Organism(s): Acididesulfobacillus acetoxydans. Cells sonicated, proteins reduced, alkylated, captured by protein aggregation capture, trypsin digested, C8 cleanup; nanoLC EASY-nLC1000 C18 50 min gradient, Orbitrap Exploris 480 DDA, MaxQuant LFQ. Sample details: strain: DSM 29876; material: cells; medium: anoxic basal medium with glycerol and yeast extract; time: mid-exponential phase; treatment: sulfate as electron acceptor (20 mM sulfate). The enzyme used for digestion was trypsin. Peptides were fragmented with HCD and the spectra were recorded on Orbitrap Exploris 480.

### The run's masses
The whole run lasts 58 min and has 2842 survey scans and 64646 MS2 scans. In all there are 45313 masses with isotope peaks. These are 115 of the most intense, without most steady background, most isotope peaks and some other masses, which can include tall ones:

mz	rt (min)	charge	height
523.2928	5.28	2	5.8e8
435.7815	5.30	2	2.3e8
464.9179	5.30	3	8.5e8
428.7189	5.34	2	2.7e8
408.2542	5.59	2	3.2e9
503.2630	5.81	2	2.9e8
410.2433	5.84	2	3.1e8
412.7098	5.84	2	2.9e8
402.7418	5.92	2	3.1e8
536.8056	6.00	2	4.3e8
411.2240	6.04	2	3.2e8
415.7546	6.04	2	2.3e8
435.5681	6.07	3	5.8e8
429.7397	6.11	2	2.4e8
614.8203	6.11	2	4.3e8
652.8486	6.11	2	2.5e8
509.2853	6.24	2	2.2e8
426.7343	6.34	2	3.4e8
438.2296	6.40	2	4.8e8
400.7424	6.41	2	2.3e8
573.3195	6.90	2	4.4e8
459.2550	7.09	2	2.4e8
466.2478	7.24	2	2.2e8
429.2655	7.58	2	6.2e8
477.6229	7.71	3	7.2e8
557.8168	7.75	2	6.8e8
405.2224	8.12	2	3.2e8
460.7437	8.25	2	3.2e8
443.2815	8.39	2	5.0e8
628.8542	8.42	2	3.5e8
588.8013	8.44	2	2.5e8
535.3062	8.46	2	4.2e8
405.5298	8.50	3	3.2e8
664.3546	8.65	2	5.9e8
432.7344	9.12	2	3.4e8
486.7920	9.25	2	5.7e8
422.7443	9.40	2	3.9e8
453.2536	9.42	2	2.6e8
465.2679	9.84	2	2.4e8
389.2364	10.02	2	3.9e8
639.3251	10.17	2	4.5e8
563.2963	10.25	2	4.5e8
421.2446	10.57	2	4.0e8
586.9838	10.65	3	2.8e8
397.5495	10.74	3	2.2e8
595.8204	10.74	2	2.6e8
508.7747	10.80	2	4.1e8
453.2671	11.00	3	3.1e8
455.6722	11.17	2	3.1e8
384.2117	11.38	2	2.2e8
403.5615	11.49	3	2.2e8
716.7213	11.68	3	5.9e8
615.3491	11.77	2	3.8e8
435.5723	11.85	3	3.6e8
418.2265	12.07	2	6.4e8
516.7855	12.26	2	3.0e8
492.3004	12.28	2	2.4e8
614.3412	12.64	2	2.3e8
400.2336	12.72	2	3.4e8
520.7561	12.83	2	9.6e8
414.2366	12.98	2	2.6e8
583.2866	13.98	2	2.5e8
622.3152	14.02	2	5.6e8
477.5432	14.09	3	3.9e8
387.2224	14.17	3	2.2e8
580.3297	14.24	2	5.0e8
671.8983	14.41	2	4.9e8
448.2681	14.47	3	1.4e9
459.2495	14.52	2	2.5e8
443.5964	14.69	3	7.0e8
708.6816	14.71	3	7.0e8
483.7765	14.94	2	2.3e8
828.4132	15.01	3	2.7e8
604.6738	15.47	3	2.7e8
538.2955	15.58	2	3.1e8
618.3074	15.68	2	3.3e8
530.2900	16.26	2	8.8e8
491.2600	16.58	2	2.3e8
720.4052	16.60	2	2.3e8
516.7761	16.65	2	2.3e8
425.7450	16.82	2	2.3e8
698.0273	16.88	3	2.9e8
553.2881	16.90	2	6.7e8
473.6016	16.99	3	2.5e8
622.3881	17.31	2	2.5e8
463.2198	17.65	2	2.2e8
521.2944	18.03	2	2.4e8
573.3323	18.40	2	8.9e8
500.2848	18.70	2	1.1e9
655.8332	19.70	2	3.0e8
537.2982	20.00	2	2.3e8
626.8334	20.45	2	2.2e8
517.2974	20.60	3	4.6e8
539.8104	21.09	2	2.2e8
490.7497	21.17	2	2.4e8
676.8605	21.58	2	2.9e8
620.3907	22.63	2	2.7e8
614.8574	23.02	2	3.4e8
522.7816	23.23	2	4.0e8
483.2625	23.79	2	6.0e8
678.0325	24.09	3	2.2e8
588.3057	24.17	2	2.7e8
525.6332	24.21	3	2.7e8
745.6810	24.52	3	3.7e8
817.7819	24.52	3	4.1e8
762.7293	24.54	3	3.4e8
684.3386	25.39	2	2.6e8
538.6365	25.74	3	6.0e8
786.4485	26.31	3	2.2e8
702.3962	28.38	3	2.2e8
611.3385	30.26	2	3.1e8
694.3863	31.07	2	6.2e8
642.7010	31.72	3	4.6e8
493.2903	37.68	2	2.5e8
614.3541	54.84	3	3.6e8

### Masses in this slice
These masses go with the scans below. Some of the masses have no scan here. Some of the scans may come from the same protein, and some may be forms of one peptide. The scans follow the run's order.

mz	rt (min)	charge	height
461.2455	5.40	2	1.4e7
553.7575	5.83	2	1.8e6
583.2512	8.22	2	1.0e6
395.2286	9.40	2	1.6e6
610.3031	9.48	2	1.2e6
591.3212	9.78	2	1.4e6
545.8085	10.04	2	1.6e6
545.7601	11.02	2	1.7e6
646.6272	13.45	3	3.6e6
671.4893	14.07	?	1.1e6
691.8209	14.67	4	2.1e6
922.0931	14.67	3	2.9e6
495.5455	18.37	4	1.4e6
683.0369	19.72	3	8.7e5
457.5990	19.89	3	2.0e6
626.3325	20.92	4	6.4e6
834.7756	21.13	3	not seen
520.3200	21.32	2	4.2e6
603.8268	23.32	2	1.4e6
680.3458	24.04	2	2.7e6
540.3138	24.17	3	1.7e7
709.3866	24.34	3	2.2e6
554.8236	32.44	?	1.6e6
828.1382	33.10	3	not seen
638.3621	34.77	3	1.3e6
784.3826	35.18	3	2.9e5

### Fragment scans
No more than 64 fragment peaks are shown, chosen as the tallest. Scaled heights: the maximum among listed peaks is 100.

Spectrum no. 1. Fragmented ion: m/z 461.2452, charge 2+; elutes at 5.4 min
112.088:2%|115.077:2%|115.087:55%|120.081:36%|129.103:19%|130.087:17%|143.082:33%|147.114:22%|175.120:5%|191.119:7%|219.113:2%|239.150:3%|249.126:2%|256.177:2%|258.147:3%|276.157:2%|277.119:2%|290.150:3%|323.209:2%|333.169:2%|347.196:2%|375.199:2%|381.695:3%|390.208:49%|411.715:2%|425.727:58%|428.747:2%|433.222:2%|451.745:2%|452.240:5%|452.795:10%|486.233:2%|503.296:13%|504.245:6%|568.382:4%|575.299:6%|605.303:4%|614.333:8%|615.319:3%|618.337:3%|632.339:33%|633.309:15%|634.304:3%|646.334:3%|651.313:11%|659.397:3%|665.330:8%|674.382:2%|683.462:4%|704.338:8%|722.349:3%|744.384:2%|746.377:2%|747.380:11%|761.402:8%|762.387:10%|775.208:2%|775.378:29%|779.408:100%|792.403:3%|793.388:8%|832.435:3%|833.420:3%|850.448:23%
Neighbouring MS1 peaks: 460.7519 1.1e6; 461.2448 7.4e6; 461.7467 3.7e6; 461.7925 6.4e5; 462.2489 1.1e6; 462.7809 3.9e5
Peak labels: 147.114: y1; 276.157: y2; 347.196: y3; 503.296: y4; 632.339: y5; 779.408: y6; 390.208: y6(2+); 850.448: y7; 425.727: y7(2+); 143.082: b2; 290.150: b3; 575.299: b5; 646.334: b6; 775.378: b7; 129.103: y1-H2O; 130.087: y1-NH3; 258.147: y2-H2O; 614.333: y5-H2O; 615.319: y5-NH3; 761.402: y6-H2O; 762.387: y6-NH3; 381.695: y6-NH3(2+); 832.435: y7-H2O; 833.420: y7-NH3; 115.087: a2; 618.337: a6; 747.380: a7; 452.240: precursor-H2O(2+); 191.119: int(AF-CO); 219.113: int(AF); 249.126: int(FE-CO); 277.119: int(FE); 433.222: int(FER); 486.233: int(ERAE); 112.088: imm. R-NH3; 120.081: imm. F
Proposed peptides:
#1 AAFERAEK [almost certain]

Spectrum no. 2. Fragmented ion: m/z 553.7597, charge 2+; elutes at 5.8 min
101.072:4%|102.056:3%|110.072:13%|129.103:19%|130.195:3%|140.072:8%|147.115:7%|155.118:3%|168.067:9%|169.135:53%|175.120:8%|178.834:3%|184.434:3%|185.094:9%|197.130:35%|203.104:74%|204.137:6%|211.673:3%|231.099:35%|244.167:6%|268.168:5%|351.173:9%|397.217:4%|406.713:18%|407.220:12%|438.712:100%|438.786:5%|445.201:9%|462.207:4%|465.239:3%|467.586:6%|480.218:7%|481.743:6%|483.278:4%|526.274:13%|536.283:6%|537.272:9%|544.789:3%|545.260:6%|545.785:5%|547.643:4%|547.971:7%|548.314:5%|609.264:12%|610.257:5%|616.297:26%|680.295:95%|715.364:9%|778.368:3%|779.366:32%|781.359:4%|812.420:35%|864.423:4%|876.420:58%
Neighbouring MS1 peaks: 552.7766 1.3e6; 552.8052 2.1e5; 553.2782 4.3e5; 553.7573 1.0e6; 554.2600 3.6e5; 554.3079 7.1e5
Peak labels: 147.115: y1; 204.137: y2; 351.173: y3; 480.218: y4; 609.264: y5; 680.295: y6; 779.366: y7; 876.420: y8; 438.712: y8(2+); 231.099: b2; 129.103: y1-H2O; 462.207: y4-H2O; 545.260: y5-CH4SO; 616.297: y6-CH4SO; 715.364: y7-CH4SO; 812.420: y8-CH4SO; 406.713: y8-CH4SO(2+); 203.104: a2; 169.135: int(PV-CO); 197.130: int(PV); 268.168: int(PVA); 102.056: imm. E
Proposed peptides:
#1 TEPVAEEM(ox)GK [almost certain]

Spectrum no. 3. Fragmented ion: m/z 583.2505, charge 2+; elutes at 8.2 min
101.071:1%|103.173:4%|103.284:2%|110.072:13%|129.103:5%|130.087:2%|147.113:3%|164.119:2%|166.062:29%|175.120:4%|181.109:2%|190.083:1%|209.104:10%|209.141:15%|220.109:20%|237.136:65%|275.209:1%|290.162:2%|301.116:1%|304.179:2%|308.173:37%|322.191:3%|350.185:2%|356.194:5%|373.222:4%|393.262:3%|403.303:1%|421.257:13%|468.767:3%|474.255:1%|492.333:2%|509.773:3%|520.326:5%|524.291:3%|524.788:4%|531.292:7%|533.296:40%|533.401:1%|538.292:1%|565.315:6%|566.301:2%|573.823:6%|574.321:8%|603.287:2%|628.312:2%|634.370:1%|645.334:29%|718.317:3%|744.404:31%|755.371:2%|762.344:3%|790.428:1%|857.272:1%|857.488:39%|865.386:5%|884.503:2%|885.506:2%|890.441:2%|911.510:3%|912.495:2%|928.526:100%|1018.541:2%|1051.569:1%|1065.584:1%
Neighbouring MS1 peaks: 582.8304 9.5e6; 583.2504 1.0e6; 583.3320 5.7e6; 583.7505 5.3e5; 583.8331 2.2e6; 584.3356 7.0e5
Peak labels: 175.120: y1; 603.287: y5; 718.317: y6; 865.386: y7; 301.116: b3; 101.071: imm. Q
Proposed peptides:
#1 DGQFDEQGNR [highly likely]
Further peaks fit a co-eluting peptide: VHALVNGTPTR [z=2] - 237.136: b2; 308.173: b3; 373.222: y3; 421.257: b4; 520.326: b5; 531.292: y5; 634.370: b6; 645.334: y6; 744.404: y7; 857.488: y8; 928.526: y9; 1065.584: y10

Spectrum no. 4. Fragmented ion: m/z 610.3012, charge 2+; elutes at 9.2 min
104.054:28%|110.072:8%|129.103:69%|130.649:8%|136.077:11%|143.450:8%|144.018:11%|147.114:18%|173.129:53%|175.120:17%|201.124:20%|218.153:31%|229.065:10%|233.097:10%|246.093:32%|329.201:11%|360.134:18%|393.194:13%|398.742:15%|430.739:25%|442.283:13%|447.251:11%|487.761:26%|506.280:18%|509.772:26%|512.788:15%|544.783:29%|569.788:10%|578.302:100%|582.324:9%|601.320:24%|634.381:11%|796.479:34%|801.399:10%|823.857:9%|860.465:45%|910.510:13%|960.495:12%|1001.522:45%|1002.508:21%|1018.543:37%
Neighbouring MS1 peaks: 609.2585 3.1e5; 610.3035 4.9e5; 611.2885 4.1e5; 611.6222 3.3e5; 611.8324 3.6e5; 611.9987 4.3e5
Peak labels: 175.120: y1; 393.194: y3; 506.280: y4; 634.381: y5; 860.465: y7; 430.739: y7(2+); 487.761: y8(2+); 544.783: y9(2+); 246.093: b2; 360.134: b3; 442.283: y4-CH4SO; 398.742: y7-CH4SO(2+); 229.065: b2-NH3; 578.302: precursor-CH4SO(2+); 104.054: imm. M
Proposed peptides:
#1 MNNPEKLAM(ox)R [almost certain]

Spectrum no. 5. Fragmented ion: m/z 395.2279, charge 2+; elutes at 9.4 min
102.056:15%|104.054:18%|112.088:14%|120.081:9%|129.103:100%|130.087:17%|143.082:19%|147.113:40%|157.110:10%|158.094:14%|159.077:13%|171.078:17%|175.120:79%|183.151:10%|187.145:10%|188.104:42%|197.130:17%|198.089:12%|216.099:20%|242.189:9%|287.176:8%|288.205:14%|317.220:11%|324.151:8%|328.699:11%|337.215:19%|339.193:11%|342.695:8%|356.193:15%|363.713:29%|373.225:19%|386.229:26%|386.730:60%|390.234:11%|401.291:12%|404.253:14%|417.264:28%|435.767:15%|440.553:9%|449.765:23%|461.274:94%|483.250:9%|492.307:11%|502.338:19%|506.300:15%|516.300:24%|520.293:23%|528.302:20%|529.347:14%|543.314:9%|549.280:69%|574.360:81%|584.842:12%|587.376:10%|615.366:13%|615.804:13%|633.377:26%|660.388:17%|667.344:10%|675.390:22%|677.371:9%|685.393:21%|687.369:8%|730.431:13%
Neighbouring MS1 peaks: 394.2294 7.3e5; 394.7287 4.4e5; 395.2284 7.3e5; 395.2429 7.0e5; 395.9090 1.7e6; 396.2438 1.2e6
Peak labels: 147.113: y1; 317.220: y3; 404.253: y4; 461.274: y5; 574.360: y6; 216.099: b2; 129.103: y1-H2O; 130.087: y1-NH3; 242.189: y2-H2O; 198.089: b2-H2O; 188.104: a2; 386.229: precursor-H2O(2+)
Proposed peptides:
#1 NTLGSGLK [almost certain]

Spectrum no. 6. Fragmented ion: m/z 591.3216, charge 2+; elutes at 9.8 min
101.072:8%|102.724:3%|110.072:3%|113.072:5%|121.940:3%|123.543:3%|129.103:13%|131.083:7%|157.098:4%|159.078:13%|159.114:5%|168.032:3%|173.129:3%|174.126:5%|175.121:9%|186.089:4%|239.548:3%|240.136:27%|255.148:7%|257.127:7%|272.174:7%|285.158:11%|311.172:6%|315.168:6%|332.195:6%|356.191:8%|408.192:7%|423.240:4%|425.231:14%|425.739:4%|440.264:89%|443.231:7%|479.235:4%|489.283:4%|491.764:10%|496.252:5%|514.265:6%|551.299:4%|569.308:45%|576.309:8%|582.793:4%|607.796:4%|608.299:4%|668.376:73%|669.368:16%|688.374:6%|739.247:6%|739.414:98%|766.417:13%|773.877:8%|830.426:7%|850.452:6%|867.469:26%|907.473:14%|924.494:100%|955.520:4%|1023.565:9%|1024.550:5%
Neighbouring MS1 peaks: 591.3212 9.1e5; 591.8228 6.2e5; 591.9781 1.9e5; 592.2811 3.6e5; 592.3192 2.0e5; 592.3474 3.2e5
Peak labels: 175.121: y1; 272.174: y2; 440.264: y4; 569.308: y5; 668.376: y6; 739.414: y7; 867.469: y8; 924.494: y9; 1023.565: y10; 159.078: b2; 315.168: b4; 443.231: b5; 514.265: b6; 255.148: y2-NH3; 423.240: y4-NH3; 551.299: y5-H2O; 850.452: y8-NH3; 425.231: y8-H2O(2+); 907.473: y9-NH3; 240.136: b3-H2O; 496.252: b6-H2O; 131.083: a2; 129.103: int(VG-CO); 157.098: int(VG); 186.089: int(GQ); 257.127: int(GQA); 285.158: int(VGQ); 101.072: imm. Q
Proposed peptides:
#1 ASVGQAVEPAPR [almost certain]

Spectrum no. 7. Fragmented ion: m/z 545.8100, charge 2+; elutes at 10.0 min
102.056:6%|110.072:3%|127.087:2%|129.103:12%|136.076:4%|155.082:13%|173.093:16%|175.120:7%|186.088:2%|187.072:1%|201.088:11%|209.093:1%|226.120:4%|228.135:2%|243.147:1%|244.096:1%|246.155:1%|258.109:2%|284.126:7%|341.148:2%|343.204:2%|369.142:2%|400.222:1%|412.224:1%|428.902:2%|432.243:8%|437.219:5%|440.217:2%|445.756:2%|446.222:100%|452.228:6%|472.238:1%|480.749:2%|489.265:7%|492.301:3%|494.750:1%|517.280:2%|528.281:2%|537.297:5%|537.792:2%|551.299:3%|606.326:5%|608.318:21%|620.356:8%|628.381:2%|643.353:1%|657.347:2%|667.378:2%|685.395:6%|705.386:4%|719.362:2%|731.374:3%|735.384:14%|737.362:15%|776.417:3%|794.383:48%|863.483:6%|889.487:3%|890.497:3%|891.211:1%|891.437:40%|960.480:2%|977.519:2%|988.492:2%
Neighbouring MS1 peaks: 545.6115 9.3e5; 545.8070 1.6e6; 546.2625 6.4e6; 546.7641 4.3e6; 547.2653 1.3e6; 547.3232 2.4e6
Peak labels: 175.120: y1; 246.155: y2; 492.301: y4; 620.356: y5; 735.384: y6; 863.483: y7; 432.243: y7(2+); 977.519: y8; 489.265: y8(2+); 228.135: b2; 480.749: y8-NH3(2+); 537.297: precursor-NH3(2+)
Proposed peptides:
#1 LNKDQFVAR [highly likely]
Further peaks fit a co-eluting peptide: AEPGEGVNYR [z=2] - 201.088: b2; 452.228: y3; 551.299: y4; 608.318: y5; 737.362: y6; 794.383: y7; 891.437: y8

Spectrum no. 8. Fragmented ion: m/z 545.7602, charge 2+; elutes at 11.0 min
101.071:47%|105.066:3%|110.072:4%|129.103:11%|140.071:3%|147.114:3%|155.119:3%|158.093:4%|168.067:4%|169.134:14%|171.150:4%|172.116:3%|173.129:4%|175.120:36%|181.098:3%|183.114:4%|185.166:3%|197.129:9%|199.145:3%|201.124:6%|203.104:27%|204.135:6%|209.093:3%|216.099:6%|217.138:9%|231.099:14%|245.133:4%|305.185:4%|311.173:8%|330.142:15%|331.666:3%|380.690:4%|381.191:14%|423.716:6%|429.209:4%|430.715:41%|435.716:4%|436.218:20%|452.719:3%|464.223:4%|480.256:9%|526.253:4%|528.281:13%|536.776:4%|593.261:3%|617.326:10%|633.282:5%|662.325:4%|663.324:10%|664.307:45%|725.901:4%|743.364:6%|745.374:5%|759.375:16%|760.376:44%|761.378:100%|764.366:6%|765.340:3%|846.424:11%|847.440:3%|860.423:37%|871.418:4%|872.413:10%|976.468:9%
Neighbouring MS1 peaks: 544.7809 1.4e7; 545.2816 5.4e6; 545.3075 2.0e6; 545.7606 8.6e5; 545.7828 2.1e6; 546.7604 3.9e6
Compared with scan 2, this peptide measures about 16.00 Da lighter. Shared peaks include that scan's b2, y1 and y2. Shifted by that mass, divided by the ion's charge: that scan's y4 to 464.223, y5 to 593.261, y6 to 664.307, y8 to 860.423, y8(2+) to 430.715.
Peak labels: 147.114: y1; 204.135: y2; 464.223: y4; 593.261: y5; 664.307: y6; 860.423: y8; 430.715: y8(2+); 231.099: b2; 129.103: y1-H2O; 203.104: a2; 526.253: int(PVAEE)
Proposed peptides:
#1 TEPVAEEMGK [almost certain]

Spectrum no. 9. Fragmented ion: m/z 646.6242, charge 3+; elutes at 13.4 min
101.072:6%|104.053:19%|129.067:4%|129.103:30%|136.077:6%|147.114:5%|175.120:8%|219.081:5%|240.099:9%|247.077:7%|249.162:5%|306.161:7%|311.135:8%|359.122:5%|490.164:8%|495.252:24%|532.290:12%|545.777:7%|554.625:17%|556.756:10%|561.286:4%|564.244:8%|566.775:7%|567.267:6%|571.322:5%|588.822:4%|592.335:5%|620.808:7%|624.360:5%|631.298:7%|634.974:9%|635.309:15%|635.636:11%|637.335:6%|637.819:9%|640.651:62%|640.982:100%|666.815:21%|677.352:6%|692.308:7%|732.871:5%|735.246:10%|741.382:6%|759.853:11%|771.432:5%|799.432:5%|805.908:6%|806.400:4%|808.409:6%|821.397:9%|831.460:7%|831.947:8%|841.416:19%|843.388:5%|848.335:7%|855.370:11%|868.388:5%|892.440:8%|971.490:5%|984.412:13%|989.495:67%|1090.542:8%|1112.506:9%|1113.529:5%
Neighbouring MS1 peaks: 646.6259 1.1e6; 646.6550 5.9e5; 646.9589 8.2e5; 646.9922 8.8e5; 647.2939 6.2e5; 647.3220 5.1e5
Peak labels: 147.114: y1; 592.335: y5; 821.397: y7; 892.440: y8; 989.495: y9; 495.252: y9(2+); 1090.542: y10; 545.777: y10(2+); 247.077: b2; 490.164: b4; 735.246: b6; 848.335: b7; 129.103: y1-H2O; 971.490: y9-H2O; 219.081: a2; 359.122: int(DNE); 104.053: imm. M
Proposed peptides:
#1 MDNEMNLTPANDTSEKK [highly likely]
Further peaks fit a co-eluting peptide: QQAEQIKKEYQEEMR [z=3] - 175.120: y1; 306.161: y2; 564.244: y4; 692.308: y5; 855.370: y6; 984.412: y7; 1112.506: y8

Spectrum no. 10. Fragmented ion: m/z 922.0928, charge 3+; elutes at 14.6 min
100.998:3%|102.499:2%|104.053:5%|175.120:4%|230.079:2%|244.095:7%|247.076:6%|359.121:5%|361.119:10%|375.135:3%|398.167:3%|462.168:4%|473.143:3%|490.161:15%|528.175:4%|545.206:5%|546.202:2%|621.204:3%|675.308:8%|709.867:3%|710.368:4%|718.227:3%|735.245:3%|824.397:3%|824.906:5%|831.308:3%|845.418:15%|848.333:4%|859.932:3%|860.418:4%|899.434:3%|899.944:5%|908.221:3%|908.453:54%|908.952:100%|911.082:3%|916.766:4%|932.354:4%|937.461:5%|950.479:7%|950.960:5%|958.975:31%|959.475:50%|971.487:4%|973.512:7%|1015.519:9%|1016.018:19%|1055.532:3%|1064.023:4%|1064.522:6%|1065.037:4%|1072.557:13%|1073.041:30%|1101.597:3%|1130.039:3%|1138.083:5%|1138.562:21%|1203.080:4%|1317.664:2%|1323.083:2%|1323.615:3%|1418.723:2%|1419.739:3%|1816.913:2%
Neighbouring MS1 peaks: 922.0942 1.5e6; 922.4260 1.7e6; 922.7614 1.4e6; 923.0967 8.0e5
Against scan 9, this peptide measures about 826.41 Da heavier. Recurring here: that scan's b2, b4, b6 and b7. Shifted by that mass, divided by the ion's charge: scan 9's y1 to 973.512 (y9 here), y5 to 1418.723 (y13 here), y9(2+) to 908.453 (y17(2+) here), y10(2+) to 958.975 (y18(2+) here).
Peak labels: 175.120: y1; 675.308: y6; 845.418: y8; 973.512: y9; 1101.597: y10; 1317.664: y12; 1418.723: y13; 709.867: y13(2+); 824.397: y15(2+); 859.932: y16(2+); 908.453: y17(2+); 958.975: y18(2+); 1015.519: y19(2+); 247.076: b2; 361.119: b3; 490.161: b4; 621.204: b5; 735.245: b6; 848.333: b7; 899.434: y17-H2O(2+); 899.944: y17-NH3(2+); 1064.023: y20-NH3(2+); 473.143: b4-NH3; 718.227: b6-NH3; 831.308: b7-NH3; 932.354: b8-NH3; 462.168: a4; 244.095: int(GGE); 359.121: int(DNE); 375.135: int(NEM); 398.167: int(PAND); 104.053: imm. M; 710.368: y13(2+) isotope; 908.952: y17(2+) isotope; 959.475: y18(2+) isotope; 1016.018: y19(2+) isotope; 1064.522: y20-NH3(2+) isotope
Proposed peptides:
#1 MDNEMNLTPANDTSEKKGIGGEQER [almost certain]

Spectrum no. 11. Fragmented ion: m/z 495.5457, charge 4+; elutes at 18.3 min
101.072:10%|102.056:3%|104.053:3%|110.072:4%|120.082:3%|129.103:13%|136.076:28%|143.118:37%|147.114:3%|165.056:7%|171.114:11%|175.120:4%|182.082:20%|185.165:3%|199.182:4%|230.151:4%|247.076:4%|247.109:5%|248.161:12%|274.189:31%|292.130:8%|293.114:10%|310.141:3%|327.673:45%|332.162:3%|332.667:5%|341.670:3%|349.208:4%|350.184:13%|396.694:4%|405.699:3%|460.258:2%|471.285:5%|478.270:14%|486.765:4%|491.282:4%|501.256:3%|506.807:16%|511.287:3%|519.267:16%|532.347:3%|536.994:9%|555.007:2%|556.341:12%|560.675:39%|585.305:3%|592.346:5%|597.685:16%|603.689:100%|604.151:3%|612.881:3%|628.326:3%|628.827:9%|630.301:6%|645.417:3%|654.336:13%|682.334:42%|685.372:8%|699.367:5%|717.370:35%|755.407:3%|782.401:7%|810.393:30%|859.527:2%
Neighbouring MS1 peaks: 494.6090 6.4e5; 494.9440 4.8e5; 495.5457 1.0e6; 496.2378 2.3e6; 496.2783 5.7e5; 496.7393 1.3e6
Peak labels: 175.120: y1; 471.285: y8(2+); 506.807: y9(2+); 556.341: y10(2+); 612.881: y11(2+); 536.994: y14(3+); 560.675: y15(3+); 603.689: y16(3+); 171.114: b2; 755.407: b7; 511.287: b10-NH3(2+); 143.118: a2; 102.056: imm. E
Proposed peptides:
#1 GLEAERVLVATGRKPNLR [highly likely]

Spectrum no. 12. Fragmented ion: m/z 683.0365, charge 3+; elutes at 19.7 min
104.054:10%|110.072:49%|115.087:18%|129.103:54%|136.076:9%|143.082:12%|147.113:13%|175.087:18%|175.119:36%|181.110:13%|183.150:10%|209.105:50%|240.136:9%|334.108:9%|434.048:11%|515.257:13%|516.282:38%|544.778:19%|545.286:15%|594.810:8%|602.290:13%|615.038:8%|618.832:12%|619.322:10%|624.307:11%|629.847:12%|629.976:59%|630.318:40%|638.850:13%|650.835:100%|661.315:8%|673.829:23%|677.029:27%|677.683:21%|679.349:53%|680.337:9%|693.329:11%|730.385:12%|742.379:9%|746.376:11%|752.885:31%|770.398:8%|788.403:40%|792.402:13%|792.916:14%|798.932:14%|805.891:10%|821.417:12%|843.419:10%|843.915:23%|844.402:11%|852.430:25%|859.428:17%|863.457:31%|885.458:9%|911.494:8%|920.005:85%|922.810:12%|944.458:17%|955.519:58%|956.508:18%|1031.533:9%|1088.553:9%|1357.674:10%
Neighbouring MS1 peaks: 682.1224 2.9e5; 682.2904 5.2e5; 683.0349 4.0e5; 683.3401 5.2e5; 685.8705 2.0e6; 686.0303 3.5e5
Peak labels: 175.119: y1; 742.379: y12(2+); 798.932: y13(2+); 863.457: y14(2+); 920.005: y15(2+); 955.519: y16(2+); 209.105: b2; 821.417: b7; 650.835: b11(2+); 911.494: y15-NH3(2+); 1088.553: b9-H2O; 544.778: b9-H2O(2+); 545.286: b9-NH3(2+); 181.110: a2; 677.029: precursor-H2O(3+); 110.072: imm. H
Proposed peptides:
#1 HAIELAWERGHTETLKR [almost certain]

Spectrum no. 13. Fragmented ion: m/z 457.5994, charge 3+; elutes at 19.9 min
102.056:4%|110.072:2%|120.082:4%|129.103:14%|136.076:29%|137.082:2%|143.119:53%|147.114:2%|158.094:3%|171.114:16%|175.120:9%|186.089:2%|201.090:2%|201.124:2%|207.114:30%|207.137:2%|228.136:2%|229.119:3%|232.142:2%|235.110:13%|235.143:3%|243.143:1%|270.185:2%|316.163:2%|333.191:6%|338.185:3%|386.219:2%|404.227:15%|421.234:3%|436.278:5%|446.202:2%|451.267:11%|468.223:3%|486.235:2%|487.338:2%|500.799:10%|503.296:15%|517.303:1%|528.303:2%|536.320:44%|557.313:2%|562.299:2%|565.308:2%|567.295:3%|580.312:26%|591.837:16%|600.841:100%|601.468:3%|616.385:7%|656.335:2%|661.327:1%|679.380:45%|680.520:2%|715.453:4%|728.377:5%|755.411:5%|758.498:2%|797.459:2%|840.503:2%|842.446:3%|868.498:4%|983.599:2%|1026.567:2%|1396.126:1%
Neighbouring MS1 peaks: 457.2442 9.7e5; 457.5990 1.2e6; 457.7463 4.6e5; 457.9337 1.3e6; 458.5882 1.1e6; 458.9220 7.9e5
Against scan 11, this peptide measures about 608.38 Da lighter. Shared peaks include scan 11's b2, b7 and y1.
Peak labels: 175.120: y1; 232.142: y2; 333.191: y3; 404.227: y4; 503.296: y5; 616.385: y6; 715.453: y7; 436.278: y8(2+); 500.799: y9(2+); 536.320: y10(2+); 600.841: y11(2+); 171.114: b2; 656.335: b6; 755.411: b7; 868.498: b8; 158.094: y1-NH3; 316.163: y3-NH3; 386.219: y4-H2O; 243.143: y5-H2O(2+); 591.837: y11-H2O(2+); 143.119: a2; 840.503: a8; 201.090: int(EA); 486.235: int(EAER); 102.056: imm. E
Proposed peptides:
#1 GLEAERVLVATGR [almost certain]
Further peaks fit a co-eluting peptide: AYVELYR [z=2] - 235.110: b2; 338.185: y2; 451.267: y3; 580.312: y4; 679.380: y5; 842.446: y6

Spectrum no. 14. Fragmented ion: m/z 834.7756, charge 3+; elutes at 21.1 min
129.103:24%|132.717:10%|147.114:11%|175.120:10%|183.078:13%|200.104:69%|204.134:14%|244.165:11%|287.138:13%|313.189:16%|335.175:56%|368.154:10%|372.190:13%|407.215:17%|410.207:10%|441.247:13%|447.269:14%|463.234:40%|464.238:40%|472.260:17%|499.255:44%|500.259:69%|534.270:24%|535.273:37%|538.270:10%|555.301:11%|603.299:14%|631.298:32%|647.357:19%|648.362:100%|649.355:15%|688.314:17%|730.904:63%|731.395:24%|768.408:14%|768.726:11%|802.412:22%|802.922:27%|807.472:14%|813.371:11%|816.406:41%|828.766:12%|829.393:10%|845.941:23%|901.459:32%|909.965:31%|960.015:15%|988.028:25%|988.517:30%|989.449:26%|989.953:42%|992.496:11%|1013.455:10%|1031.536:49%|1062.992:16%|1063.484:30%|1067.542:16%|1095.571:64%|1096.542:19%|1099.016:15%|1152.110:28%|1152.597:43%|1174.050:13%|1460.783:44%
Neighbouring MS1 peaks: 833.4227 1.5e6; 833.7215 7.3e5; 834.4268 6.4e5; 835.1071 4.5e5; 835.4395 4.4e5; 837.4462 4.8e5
Peak labels: 175.120: y1; 447.269: y4; 1460.783: y14; 730.904: y14(2+); 845.941: y16(2+); 909.965: y17(2+); 988.028: y19(2+); 1031.536: y20(2+); 1095.571: y22(2+); 1152.110: y23(2+); 768.408: y23(3+); 200.104: b2; 313.189: b3; 441.247: b5; 901.459: y17-NH3(2+); 183.078: b2-NH3; 828.766: precursor-H2O(3+); 372.190: int(SGVQ)
Proposed peptides:
#1 AQLGASGVQTEPGIFVEKAGDKSGR [highly likely]

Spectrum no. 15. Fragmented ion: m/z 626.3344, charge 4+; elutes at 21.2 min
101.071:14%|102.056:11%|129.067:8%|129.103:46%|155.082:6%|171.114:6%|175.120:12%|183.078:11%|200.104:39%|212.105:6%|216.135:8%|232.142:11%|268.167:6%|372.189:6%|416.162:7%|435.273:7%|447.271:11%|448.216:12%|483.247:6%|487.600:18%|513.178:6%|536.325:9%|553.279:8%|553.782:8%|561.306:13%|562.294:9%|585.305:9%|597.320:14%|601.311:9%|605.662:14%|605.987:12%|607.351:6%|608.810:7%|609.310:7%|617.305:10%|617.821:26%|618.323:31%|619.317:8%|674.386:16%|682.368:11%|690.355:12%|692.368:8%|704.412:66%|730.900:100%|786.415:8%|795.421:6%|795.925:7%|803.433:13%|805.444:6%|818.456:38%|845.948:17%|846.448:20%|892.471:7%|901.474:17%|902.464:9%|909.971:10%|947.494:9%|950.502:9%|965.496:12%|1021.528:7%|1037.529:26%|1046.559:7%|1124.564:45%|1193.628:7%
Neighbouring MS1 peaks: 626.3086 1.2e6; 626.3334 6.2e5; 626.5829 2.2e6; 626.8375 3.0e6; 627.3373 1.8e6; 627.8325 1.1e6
Same neutral mass as scan 14, at another charge and at about the same time. Shared peaks include that scan's b2, y1, y4, y14(2+), y16(2+) and y17(2+).
Peak labels: 175.120: y1; 232.142: y2; 447.271: y4; 562.294: y5; 619.317: y6; 690.355: y7; 818.456: y8; 947.494: y9; 1046.559: y10; 1193.628: y11; 597.320: y11(2+); 682.368: y13(2+); 730.900: y14(2+); 487.600: y14(3+); 795.421: y15(2+); 845.948: y16(2+); 909.971: y17(2+); 200.104: b2; 585.305: b7; 601.311: y6-H2O; 786.415: y15-H2O(2+); 901.474: y17-NH3(2+); 950.502: y18-H2O(2+); 183.078: b2-NH3; 129.067: int(GA); 155.082: int(PG); 171.114: int(LG); 268.167: int(PGI); 372.189: int(SGVQ); 101.071: imm. Q; 102.056: imm. E; 795.925: y15(2+) isotope; 846.448: y16(2+) isotope
Proposed peptides:
#1 AQLGASGVQTEPGIFVEKAGDKSGR [almost certain]
Further peaks fit a co-eluting peptide: KSSFELLSEGR [z=2] - 216.135: b2; 448.216: y4; 674.386: y6; 692.368: b6; 803.433: y7; 805.444: b7; 1021.528: b9; 1037.529: y9; 1124.564: y10

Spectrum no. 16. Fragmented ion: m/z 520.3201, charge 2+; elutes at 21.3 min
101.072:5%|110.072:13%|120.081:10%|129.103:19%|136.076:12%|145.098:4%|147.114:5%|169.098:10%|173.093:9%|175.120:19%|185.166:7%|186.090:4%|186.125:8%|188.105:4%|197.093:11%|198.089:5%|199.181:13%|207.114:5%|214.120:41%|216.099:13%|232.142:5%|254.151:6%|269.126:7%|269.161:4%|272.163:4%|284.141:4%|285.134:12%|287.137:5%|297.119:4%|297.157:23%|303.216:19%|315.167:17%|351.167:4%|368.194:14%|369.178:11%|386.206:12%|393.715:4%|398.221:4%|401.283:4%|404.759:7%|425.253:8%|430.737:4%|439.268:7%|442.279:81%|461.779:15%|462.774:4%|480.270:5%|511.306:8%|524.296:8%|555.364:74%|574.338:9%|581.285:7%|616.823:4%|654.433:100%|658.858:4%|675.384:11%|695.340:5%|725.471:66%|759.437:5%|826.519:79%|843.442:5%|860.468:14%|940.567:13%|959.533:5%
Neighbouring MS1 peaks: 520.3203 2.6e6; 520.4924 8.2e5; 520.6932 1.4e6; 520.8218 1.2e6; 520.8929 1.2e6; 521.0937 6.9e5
Peak labels: 175.120: y1; 232.142: y2; 442.279: y4; 555.364: y5; 654.433: y6; 725.471: y7; 826.519: y8; 940.567: y9; 214.120: b2; 315.167: b3; 386.206: b4; 425.253: y4-NH3; 404.759: y8-H2O(2+); 461.779: y9-H2O(2+); 197.093: b2-NH3; 297.157: b3-H2O; 368.194: b4-H2O; 369.178: b4-NH3; 186.125: a2; 145.098: int(TA-CO); 173.093: int(TA); 188.105: int(NT-CO); 198.089: int(NT-H2O); 216.099: int(NT); 254.151: int(TAV-H2O); 269.126: int(NTA-H2O); 272.163: int(TAV); 287.137: int(NTA)
Proposed peptides:
#1 VNTAVLPLGR [almost certain]
Further peaks fit a co-eluting peptide: LLFHPQTGKLYGGQVVGQTGVDKR [z=5] - 303.216: y2; 511.306: b4; 675.384: y6; 860.468: y8; 959.533: y9

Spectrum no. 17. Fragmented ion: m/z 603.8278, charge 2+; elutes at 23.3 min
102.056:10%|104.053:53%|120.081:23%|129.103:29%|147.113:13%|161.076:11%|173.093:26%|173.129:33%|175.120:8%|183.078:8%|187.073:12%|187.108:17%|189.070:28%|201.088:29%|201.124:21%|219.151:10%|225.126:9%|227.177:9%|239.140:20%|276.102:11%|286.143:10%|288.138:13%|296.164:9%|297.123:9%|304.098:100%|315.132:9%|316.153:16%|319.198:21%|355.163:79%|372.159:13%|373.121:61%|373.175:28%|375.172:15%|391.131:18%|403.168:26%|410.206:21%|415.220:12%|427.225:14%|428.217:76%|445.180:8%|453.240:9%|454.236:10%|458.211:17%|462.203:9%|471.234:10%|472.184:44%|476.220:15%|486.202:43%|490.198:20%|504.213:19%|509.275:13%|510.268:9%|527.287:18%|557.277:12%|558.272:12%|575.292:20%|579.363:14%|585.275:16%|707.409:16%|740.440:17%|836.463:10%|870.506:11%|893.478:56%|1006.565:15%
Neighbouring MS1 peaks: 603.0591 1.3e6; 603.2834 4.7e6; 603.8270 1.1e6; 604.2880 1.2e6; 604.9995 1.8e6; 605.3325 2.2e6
Peak labels: 147.113: y1; 319.198: y3; 579.363: y5; 707.409: y6; 836.463: y7; 893.478: y8; 1006.565: y9; 201.088: b2; 129.103: y1-H2O; 183.078: b2-H2O; 296.164: b3-H2O; 102.056: a1; 173.093: a2; 120.081: imm. F
Proposed peptides:
#1 EALGEQFIATK [almost certain]

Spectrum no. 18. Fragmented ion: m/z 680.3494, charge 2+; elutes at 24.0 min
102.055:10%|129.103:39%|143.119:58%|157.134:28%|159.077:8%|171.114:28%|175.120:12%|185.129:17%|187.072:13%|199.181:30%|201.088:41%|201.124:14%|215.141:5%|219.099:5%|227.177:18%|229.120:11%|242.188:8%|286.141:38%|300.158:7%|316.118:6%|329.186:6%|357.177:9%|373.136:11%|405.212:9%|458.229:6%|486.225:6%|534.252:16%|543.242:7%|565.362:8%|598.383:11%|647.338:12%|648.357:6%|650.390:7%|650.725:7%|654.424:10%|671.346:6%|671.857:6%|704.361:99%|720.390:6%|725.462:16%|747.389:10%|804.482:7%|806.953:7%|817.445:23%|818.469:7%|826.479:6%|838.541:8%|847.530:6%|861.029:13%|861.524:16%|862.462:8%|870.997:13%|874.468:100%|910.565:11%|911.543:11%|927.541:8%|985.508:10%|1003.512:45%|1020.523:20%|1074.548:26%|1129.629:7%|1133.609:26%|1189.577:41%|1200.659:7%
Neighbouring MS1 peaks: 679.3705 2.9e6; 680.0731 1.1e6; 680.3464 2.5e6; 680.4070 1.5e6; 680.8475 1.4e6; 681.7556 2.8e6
Peak labels: 175.120: y1; 405.212: y3; 534.252: y4; 647.338: y5; 704.361: y6; 817.445: y7; 874.468: y8; 1003.512: y9; 1074.548: y10; 1189.577: y11; 171.114: b2; 286.141: b3; 357.177: b4; 486.225: b5; 543.242: b6; 985.508: y9-H2O; 143.119: a2; 329.186: a4; 458.229: a5; 671.346: precursor-H2O(2+); 159.077: int(DA-CO); 187.072: int(DA); 201.088: int(AE); 201.124: int(ID-CO); 229.120: int(ID); 300.158: int(IDA); 316.118: int(DAE); 373.136: int(DAEG); 102.055: imm. E
Proposed peptides:
#1 GIDAEGLGLETER [almost certain]

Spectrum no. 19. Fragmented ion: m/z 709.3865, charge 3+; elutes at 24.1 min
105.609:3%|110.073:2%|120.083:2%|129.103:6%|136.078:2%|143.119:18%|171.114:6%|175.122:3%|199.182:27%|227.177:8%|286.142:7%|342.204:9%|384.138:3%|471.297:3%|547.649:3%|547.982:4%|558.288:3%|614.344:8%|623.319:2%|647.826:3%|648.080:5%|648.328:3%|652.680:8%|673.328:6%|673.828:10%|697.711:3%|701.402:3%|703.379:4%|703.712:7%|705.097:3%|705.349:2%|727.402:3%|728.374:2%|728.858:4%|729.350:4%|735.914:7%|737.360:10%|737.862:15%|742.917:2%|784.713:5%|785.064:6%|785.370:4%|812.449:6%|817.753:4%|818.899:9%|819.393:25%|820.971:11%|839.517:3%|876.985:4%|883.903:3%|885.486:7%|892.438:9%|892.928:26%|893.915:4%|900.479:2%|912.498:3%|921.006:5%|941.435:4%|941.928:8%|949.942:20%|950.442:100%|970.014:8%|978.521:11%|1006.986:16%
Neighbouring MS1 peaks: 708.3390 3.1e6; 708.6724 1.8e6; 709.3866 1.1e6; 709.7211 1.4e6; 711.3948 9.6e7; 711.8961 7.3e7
Relative to scan 18, the neutral mass is about 766.45 Da heavier. Recurring here: that scan's b2, b3 and y1.
Peak labels: 175.122: y1; 471.297: y8(2+); 735.914: y13(2+); 820.971: y15(2+); 885.486: y16(2+); 921.006: y17(2+); 614.344: y17(3+); 978.521: y18(2+); 652.680: y18(3+); 171.114: b2; 286.142: b3; 727.402: y13-NH3(2+); 812.449: y15-NH3(2+); 876.985: y16-NH3(2+); 912.498: y17-NH3(2+); 970.014: y18-NH3(2+); 143.119: a2; 703.379: precursor-H2O(3+); 703.712: precursor-NH3(3+)
Proposed peptides:
#1 GIDAEGLGLETERGALRVNR [highly likely]

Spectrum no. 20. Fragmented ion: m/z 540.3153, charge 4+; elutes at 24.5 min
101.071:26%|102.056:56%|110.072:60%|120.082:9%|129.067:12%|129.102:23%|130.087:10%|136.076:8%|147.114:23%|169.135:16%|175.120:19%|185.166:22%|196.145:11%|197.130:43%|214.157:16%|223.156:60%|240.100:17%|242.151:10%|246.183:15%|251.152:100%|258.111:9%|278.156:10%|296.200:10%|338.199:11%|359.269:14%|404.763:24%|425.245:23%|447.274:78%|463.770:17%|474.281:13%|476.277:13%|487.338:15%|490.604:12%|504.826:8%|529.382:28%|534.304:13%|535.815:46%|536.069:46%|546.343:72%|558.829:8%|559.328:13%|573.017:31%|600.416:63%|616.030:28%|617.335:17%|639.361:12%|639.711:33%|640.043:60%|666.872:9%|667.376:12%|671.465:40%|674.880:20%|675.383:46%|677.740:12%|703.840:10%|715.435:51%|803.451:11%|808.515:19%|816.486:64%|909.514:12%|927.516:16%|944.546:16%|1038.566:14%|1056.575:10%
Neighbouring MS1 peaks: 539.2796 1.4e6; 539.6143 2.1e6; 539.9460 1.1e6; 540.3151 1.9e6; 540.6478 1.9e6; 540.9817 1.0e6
Peak labels: 175.120: y1; 487.338: y4; 600.416: y5; 671.465: y6; 808.515: y7; 404.763: y7(2+); 504.826: y9(2+); 573.017: y15(3+); 616.030: y16(3+); 639.711: y17(3+); 242.151: b2; 617.335: b11-H2O(2+); 666.872: b12-H2O(2+); 101.071: a1; 214.157: a2; 535.815: precursor-H2O(4+); 536.069: precursor-NH3(4+); 102.056: imm. E; 110.072: imm. H; 640.043: y17(3+) isotope; 667.376: b12-H2O(2+) isotope
Proposed peptides:
#1 QLAELRPDNLTVHALALKR [highly likely]
Further peaks fit a co-eluting peptide: HIPVVEQTDAGLLVK [z=3] - 147.114: y1; 246.183: y2; 251.152: b2; 359.269: y3; 447.274: b4; 546.343: b5; 675.383: b6; 715.435: y7; 803.451: b7; 816.486: y8; 944.546: y9

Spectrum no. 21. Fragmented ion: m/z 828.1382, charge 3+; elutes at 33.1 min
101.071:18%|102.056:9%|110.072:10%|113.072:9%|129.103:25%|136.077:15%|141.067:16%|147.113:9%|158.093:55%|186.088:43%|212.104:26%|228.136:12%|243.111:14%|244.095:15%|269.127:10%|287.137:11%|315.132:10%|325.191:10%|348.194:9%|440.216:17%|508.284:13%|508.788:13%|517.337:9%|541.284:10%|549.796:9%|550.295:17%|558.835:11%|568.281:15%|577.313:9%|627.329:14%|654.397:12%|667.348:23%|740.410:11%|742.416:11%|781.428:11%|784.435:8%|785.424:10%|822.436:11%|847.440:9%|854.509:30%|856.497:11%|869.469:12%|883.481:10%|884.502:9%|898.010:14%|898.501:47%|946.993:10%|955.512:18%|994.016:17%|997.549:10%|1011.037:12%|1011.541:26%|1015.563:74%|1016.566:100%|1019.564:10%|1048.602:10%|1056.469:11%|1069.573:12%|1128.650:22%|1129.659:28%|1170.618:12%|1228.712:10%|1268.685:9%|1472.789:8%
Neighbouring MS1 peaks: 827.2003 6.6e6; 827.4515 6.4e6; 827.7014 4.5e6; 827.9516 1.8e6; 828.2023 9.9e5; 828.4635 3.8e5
Peak labels: 558.835: y10(2+); 742.416: y20(3+); 854.509: b7; 158.093: y1-NH3; 101.071: imm. Q; 102.056: imm. E
Proposed peptides:
#1 TRLELLQPTQADSPIGKFLAQR [about even]
Further peaks fit a co-eluting peptide: NATVDKLLNEAVQNPNLDQVIPTYHKIEK [z=4] - 147.113: y1; 186.088: b2; 287.137: b3; 517.337: y4; 654.397: y5; 1015.563: y8; 1268.685: b12

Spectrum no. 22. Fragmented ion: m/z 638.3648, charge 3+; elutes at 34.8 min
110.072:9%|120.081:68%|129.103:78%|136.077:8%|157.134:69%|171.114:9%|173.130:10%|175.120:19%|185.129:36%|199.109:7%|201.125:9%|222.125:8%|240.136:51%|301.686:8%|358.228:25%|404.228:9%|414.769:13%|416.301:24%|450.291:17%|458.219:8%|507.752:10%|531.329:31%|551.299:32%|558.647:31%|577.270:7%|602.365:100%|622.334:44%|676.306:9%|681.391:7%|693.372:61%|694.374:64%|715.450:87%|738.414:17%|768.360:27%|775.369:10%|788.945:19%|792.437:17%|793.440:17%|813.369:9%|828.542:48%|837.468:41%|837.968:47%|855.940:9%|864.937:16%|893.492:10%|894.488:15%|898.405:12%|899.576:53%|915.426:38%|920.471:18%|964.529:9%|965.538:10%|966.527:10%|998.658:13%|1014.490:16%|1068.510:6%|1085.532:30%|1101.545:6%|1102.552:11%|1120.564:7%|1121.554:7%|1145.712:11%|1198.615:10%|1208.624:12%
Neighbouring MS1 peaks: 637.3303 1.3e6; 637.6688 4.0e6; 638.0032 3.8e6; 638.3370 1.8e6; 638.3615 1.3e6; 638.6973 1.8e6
Peak labels: 175.120: y1; 416.301: y3; 531.329: y4; 602.365: y5; 301.686: y5(2+); 715.450: y6; 358.228: y6(2+); 828.542: y7; 414.769: y7(2+); 899.576: y8; 450.291: y8(2+); 1145.712: y10; 681.391: y12(2+); 738.414: y13(2+); 788.945: y14(2+); 837.468: y15(2+); 558.647: y15(3+); 240.136: b2; 768.360: b7; 915.426: b8; 458.219: b8(2+); 1014.490: b9; 507.752: b9(2+); 1085.532: b10; 1198.615: b11; 222.125: b2-H2O; 898.405: b8-NH3; 1068.510: b10-NH3; 171.114: int(VA); 199.109: int(PT); 120.081: imm. F; 837.968: y15(2+) isotope
Proposed peptides:
#1 (pyro)-QKPTNSEFVALLADKLR [highly likely]
Further peaks fit a co-eluting peptide: ALFDEKGWATVAAFQTR [z=3] - 185.129: b2; 404.228: y3; 551.299: y4; 622.334: y5; 693.372: y6; 792.437: y7; 893.492: y8; 964.529: y9

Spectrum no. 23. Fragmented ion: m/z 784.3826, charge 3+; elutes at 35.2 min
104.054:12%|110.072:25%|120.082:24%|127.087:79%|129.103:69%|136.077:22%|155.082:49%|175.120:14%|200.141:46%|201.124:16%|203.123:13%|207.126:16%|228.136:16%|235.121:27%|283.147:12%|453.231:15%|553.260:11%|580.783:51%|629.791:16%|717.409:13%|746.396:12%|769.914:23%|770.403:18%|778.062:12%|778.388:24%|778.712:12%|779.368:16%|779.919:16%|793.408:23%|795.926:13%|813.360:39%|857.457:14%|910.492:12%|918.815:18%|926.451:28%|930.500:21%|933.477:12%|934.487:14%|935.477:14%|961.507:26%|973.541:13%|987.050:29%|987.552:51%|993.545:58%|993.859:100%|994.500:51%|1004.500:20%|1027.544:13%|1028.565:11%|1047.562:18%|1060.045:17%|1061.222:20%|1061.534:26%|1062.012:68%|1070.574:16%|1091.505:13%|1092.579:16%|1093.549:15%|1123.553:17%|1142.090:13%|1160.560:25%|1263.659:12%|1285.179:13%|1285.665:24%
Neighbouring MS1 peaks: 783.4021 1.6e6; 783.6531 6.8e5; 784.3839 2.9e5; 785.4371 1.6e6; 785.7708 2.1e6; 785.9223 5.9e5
Peak labels: 175.120: y1; 1004.500: y19(2+); 930.500: y8-H2O; 778.388: precursor-H2O(3+); 778.712: precursor-NH3(3+); 104.054: imm. M
Proposed peptides:
#1 ASQGGGGSNLDNMTLTVQARSMR [less likely]
#2 NLDSNGRFHTDWLNMIYPR at M+2 [less likely]
#3 NLDSN(deam)GRFHTDWLNMIYPR at M+1 [less likely]

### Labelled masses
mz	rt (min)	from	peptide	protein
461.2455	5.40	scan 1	AAFERAEK	hemL
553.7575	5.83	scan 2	TEPVAEEM(ox)GK	Dihydrolipoyl dehydrogenase (A0A8S0Y4F7)
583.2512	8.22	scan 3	DGQFDEQGNR	D21 class N6 adenine-specific DNA methyltransferase signature (A0A8S0XW80)
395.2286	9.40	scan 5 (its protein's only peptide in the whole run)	NTLGSGLK	Uncharacterized protein (A0A8S0W661) (rests on one peptide)
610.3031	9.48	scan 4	MNNPEKLAM(ox)R	D21 class N6 adenine-specific DNA methyltransferase signature (A0A8S0XW80)
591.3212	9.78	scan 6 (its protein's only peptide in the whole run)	ASVGQAVEPAPR	Branched-chain amino acid transport system / permease component (A0A8S0XW41) (rests on one peptide)
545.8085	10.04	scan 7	LNKDQFVAR	Phenazine biosynthesis PhzF protein (A0A8S0W8R7)
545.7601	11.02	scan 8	TEPVAEEMGK	Dihydrolipoyl dehydrogenase (A0A8S0Y4F7)
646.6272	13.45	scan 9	MDNEMNLTPANDTSEKK	Peptidase S1C (A0A8S0WZU4)
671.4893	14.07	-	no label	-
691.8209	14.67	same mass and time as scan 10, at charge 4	MDNEMNLTPANDTSEKKGIGGEQER	Peptidase S1C (A0A8S0WZU4)
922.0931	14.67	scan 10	MDNEMNLTPANDTSEKKGIGGEQER	Peptidase S1C (A0A8S0WZU4)
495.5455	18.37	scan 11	GLEAERVLVATGRKPNLR	Dihydrolipoyl dehydrogenase (A0A8S0Y4F7)
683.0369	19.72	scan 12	HAIELAWERGHTETLKR	Stage 0 sporulation protein A homolog (A0A8S0XBF9)
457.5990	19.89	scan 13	GLEAERVLVATGR	Dihydrolipoyl dehydrogenase (A0A8S0Y4F7)
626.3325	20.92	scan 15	AQLGASGVQTEPGIFVEKAGDKSGR	Dihydrolipoyl dehydrogenase (A0A8S0Y4F7)
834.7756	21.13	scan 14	AQLGASGVQTEPGIFVEKAGDKSGR	Dihydrolipoyl dehydrogenase (A0A8S0Y4F7)
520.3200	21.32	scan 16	VNTAVLPLGR	Methylmalonyl-CoA epimerase (A0A8S0X5N3)
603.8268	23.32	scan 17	EALGEQFIATK	mraZ
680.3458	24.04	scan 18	GIDAEGLGLETER	Dihydrolipoyl dehydrogenase (A0A8S0Y4F7)
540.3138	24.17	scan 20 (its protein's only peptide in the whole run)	QLAELRPDNLTVHALALKR	Coproporphyrinogen dehydrogenase HemZ (A0A8S0X5J4) (rests on one peptide)
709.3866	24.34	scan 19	GIDAEGLGLETERGALRVNR	Dihydrolipoyl dehydrogenase (A0A8S0Y4F7)
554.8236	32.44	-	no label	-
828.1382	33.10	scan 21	TRLELLQPTQADSPIGKFLAQR (uncertain)	Methylmalonyl-CoA epimerase (A0A8S0X5N3), if the peptide is right
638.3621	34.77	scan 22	(pyro)-QKPTNSEFVALLADKLR	Stage 0 sporulation protein A homolog (A0A8S0XBF9)
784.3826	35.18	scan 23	ASQGGGGSNLDNMTLTVQARSMR (only a guess)	-

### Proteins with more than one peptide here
- Scans 2, 8, 11, 13, 14, 15, 18 and 19: 6 peptides of Dihydrolipoyl dehydrogenase (DEACI_0206, A0A8S0Y4F7). These scans cover residues 135-159, 175-184 and 316-353 of its 520 residues.
- Scans 3 and 4: 2 peptides of D21 class N6 adenine-specific DNA methyltransferase signature (DEACI_1510, A0A8S0XW80). These scans cover residues 1-10 and 156-165 of its 631 residues.
- Scans 9 and 10: 2 peptides of Peptidase S1C (DEACI_2844, A0A8S0WZU4). These scans cover residues 1-25 of its 611 residues.
- Scans 12 and 22: 2 peptides of Stage 0 sporulation protein A homolog (DEACI_1839, A0A8S0XBF9). These scans cover residues 215-231 and 242-258 of its 264 residues.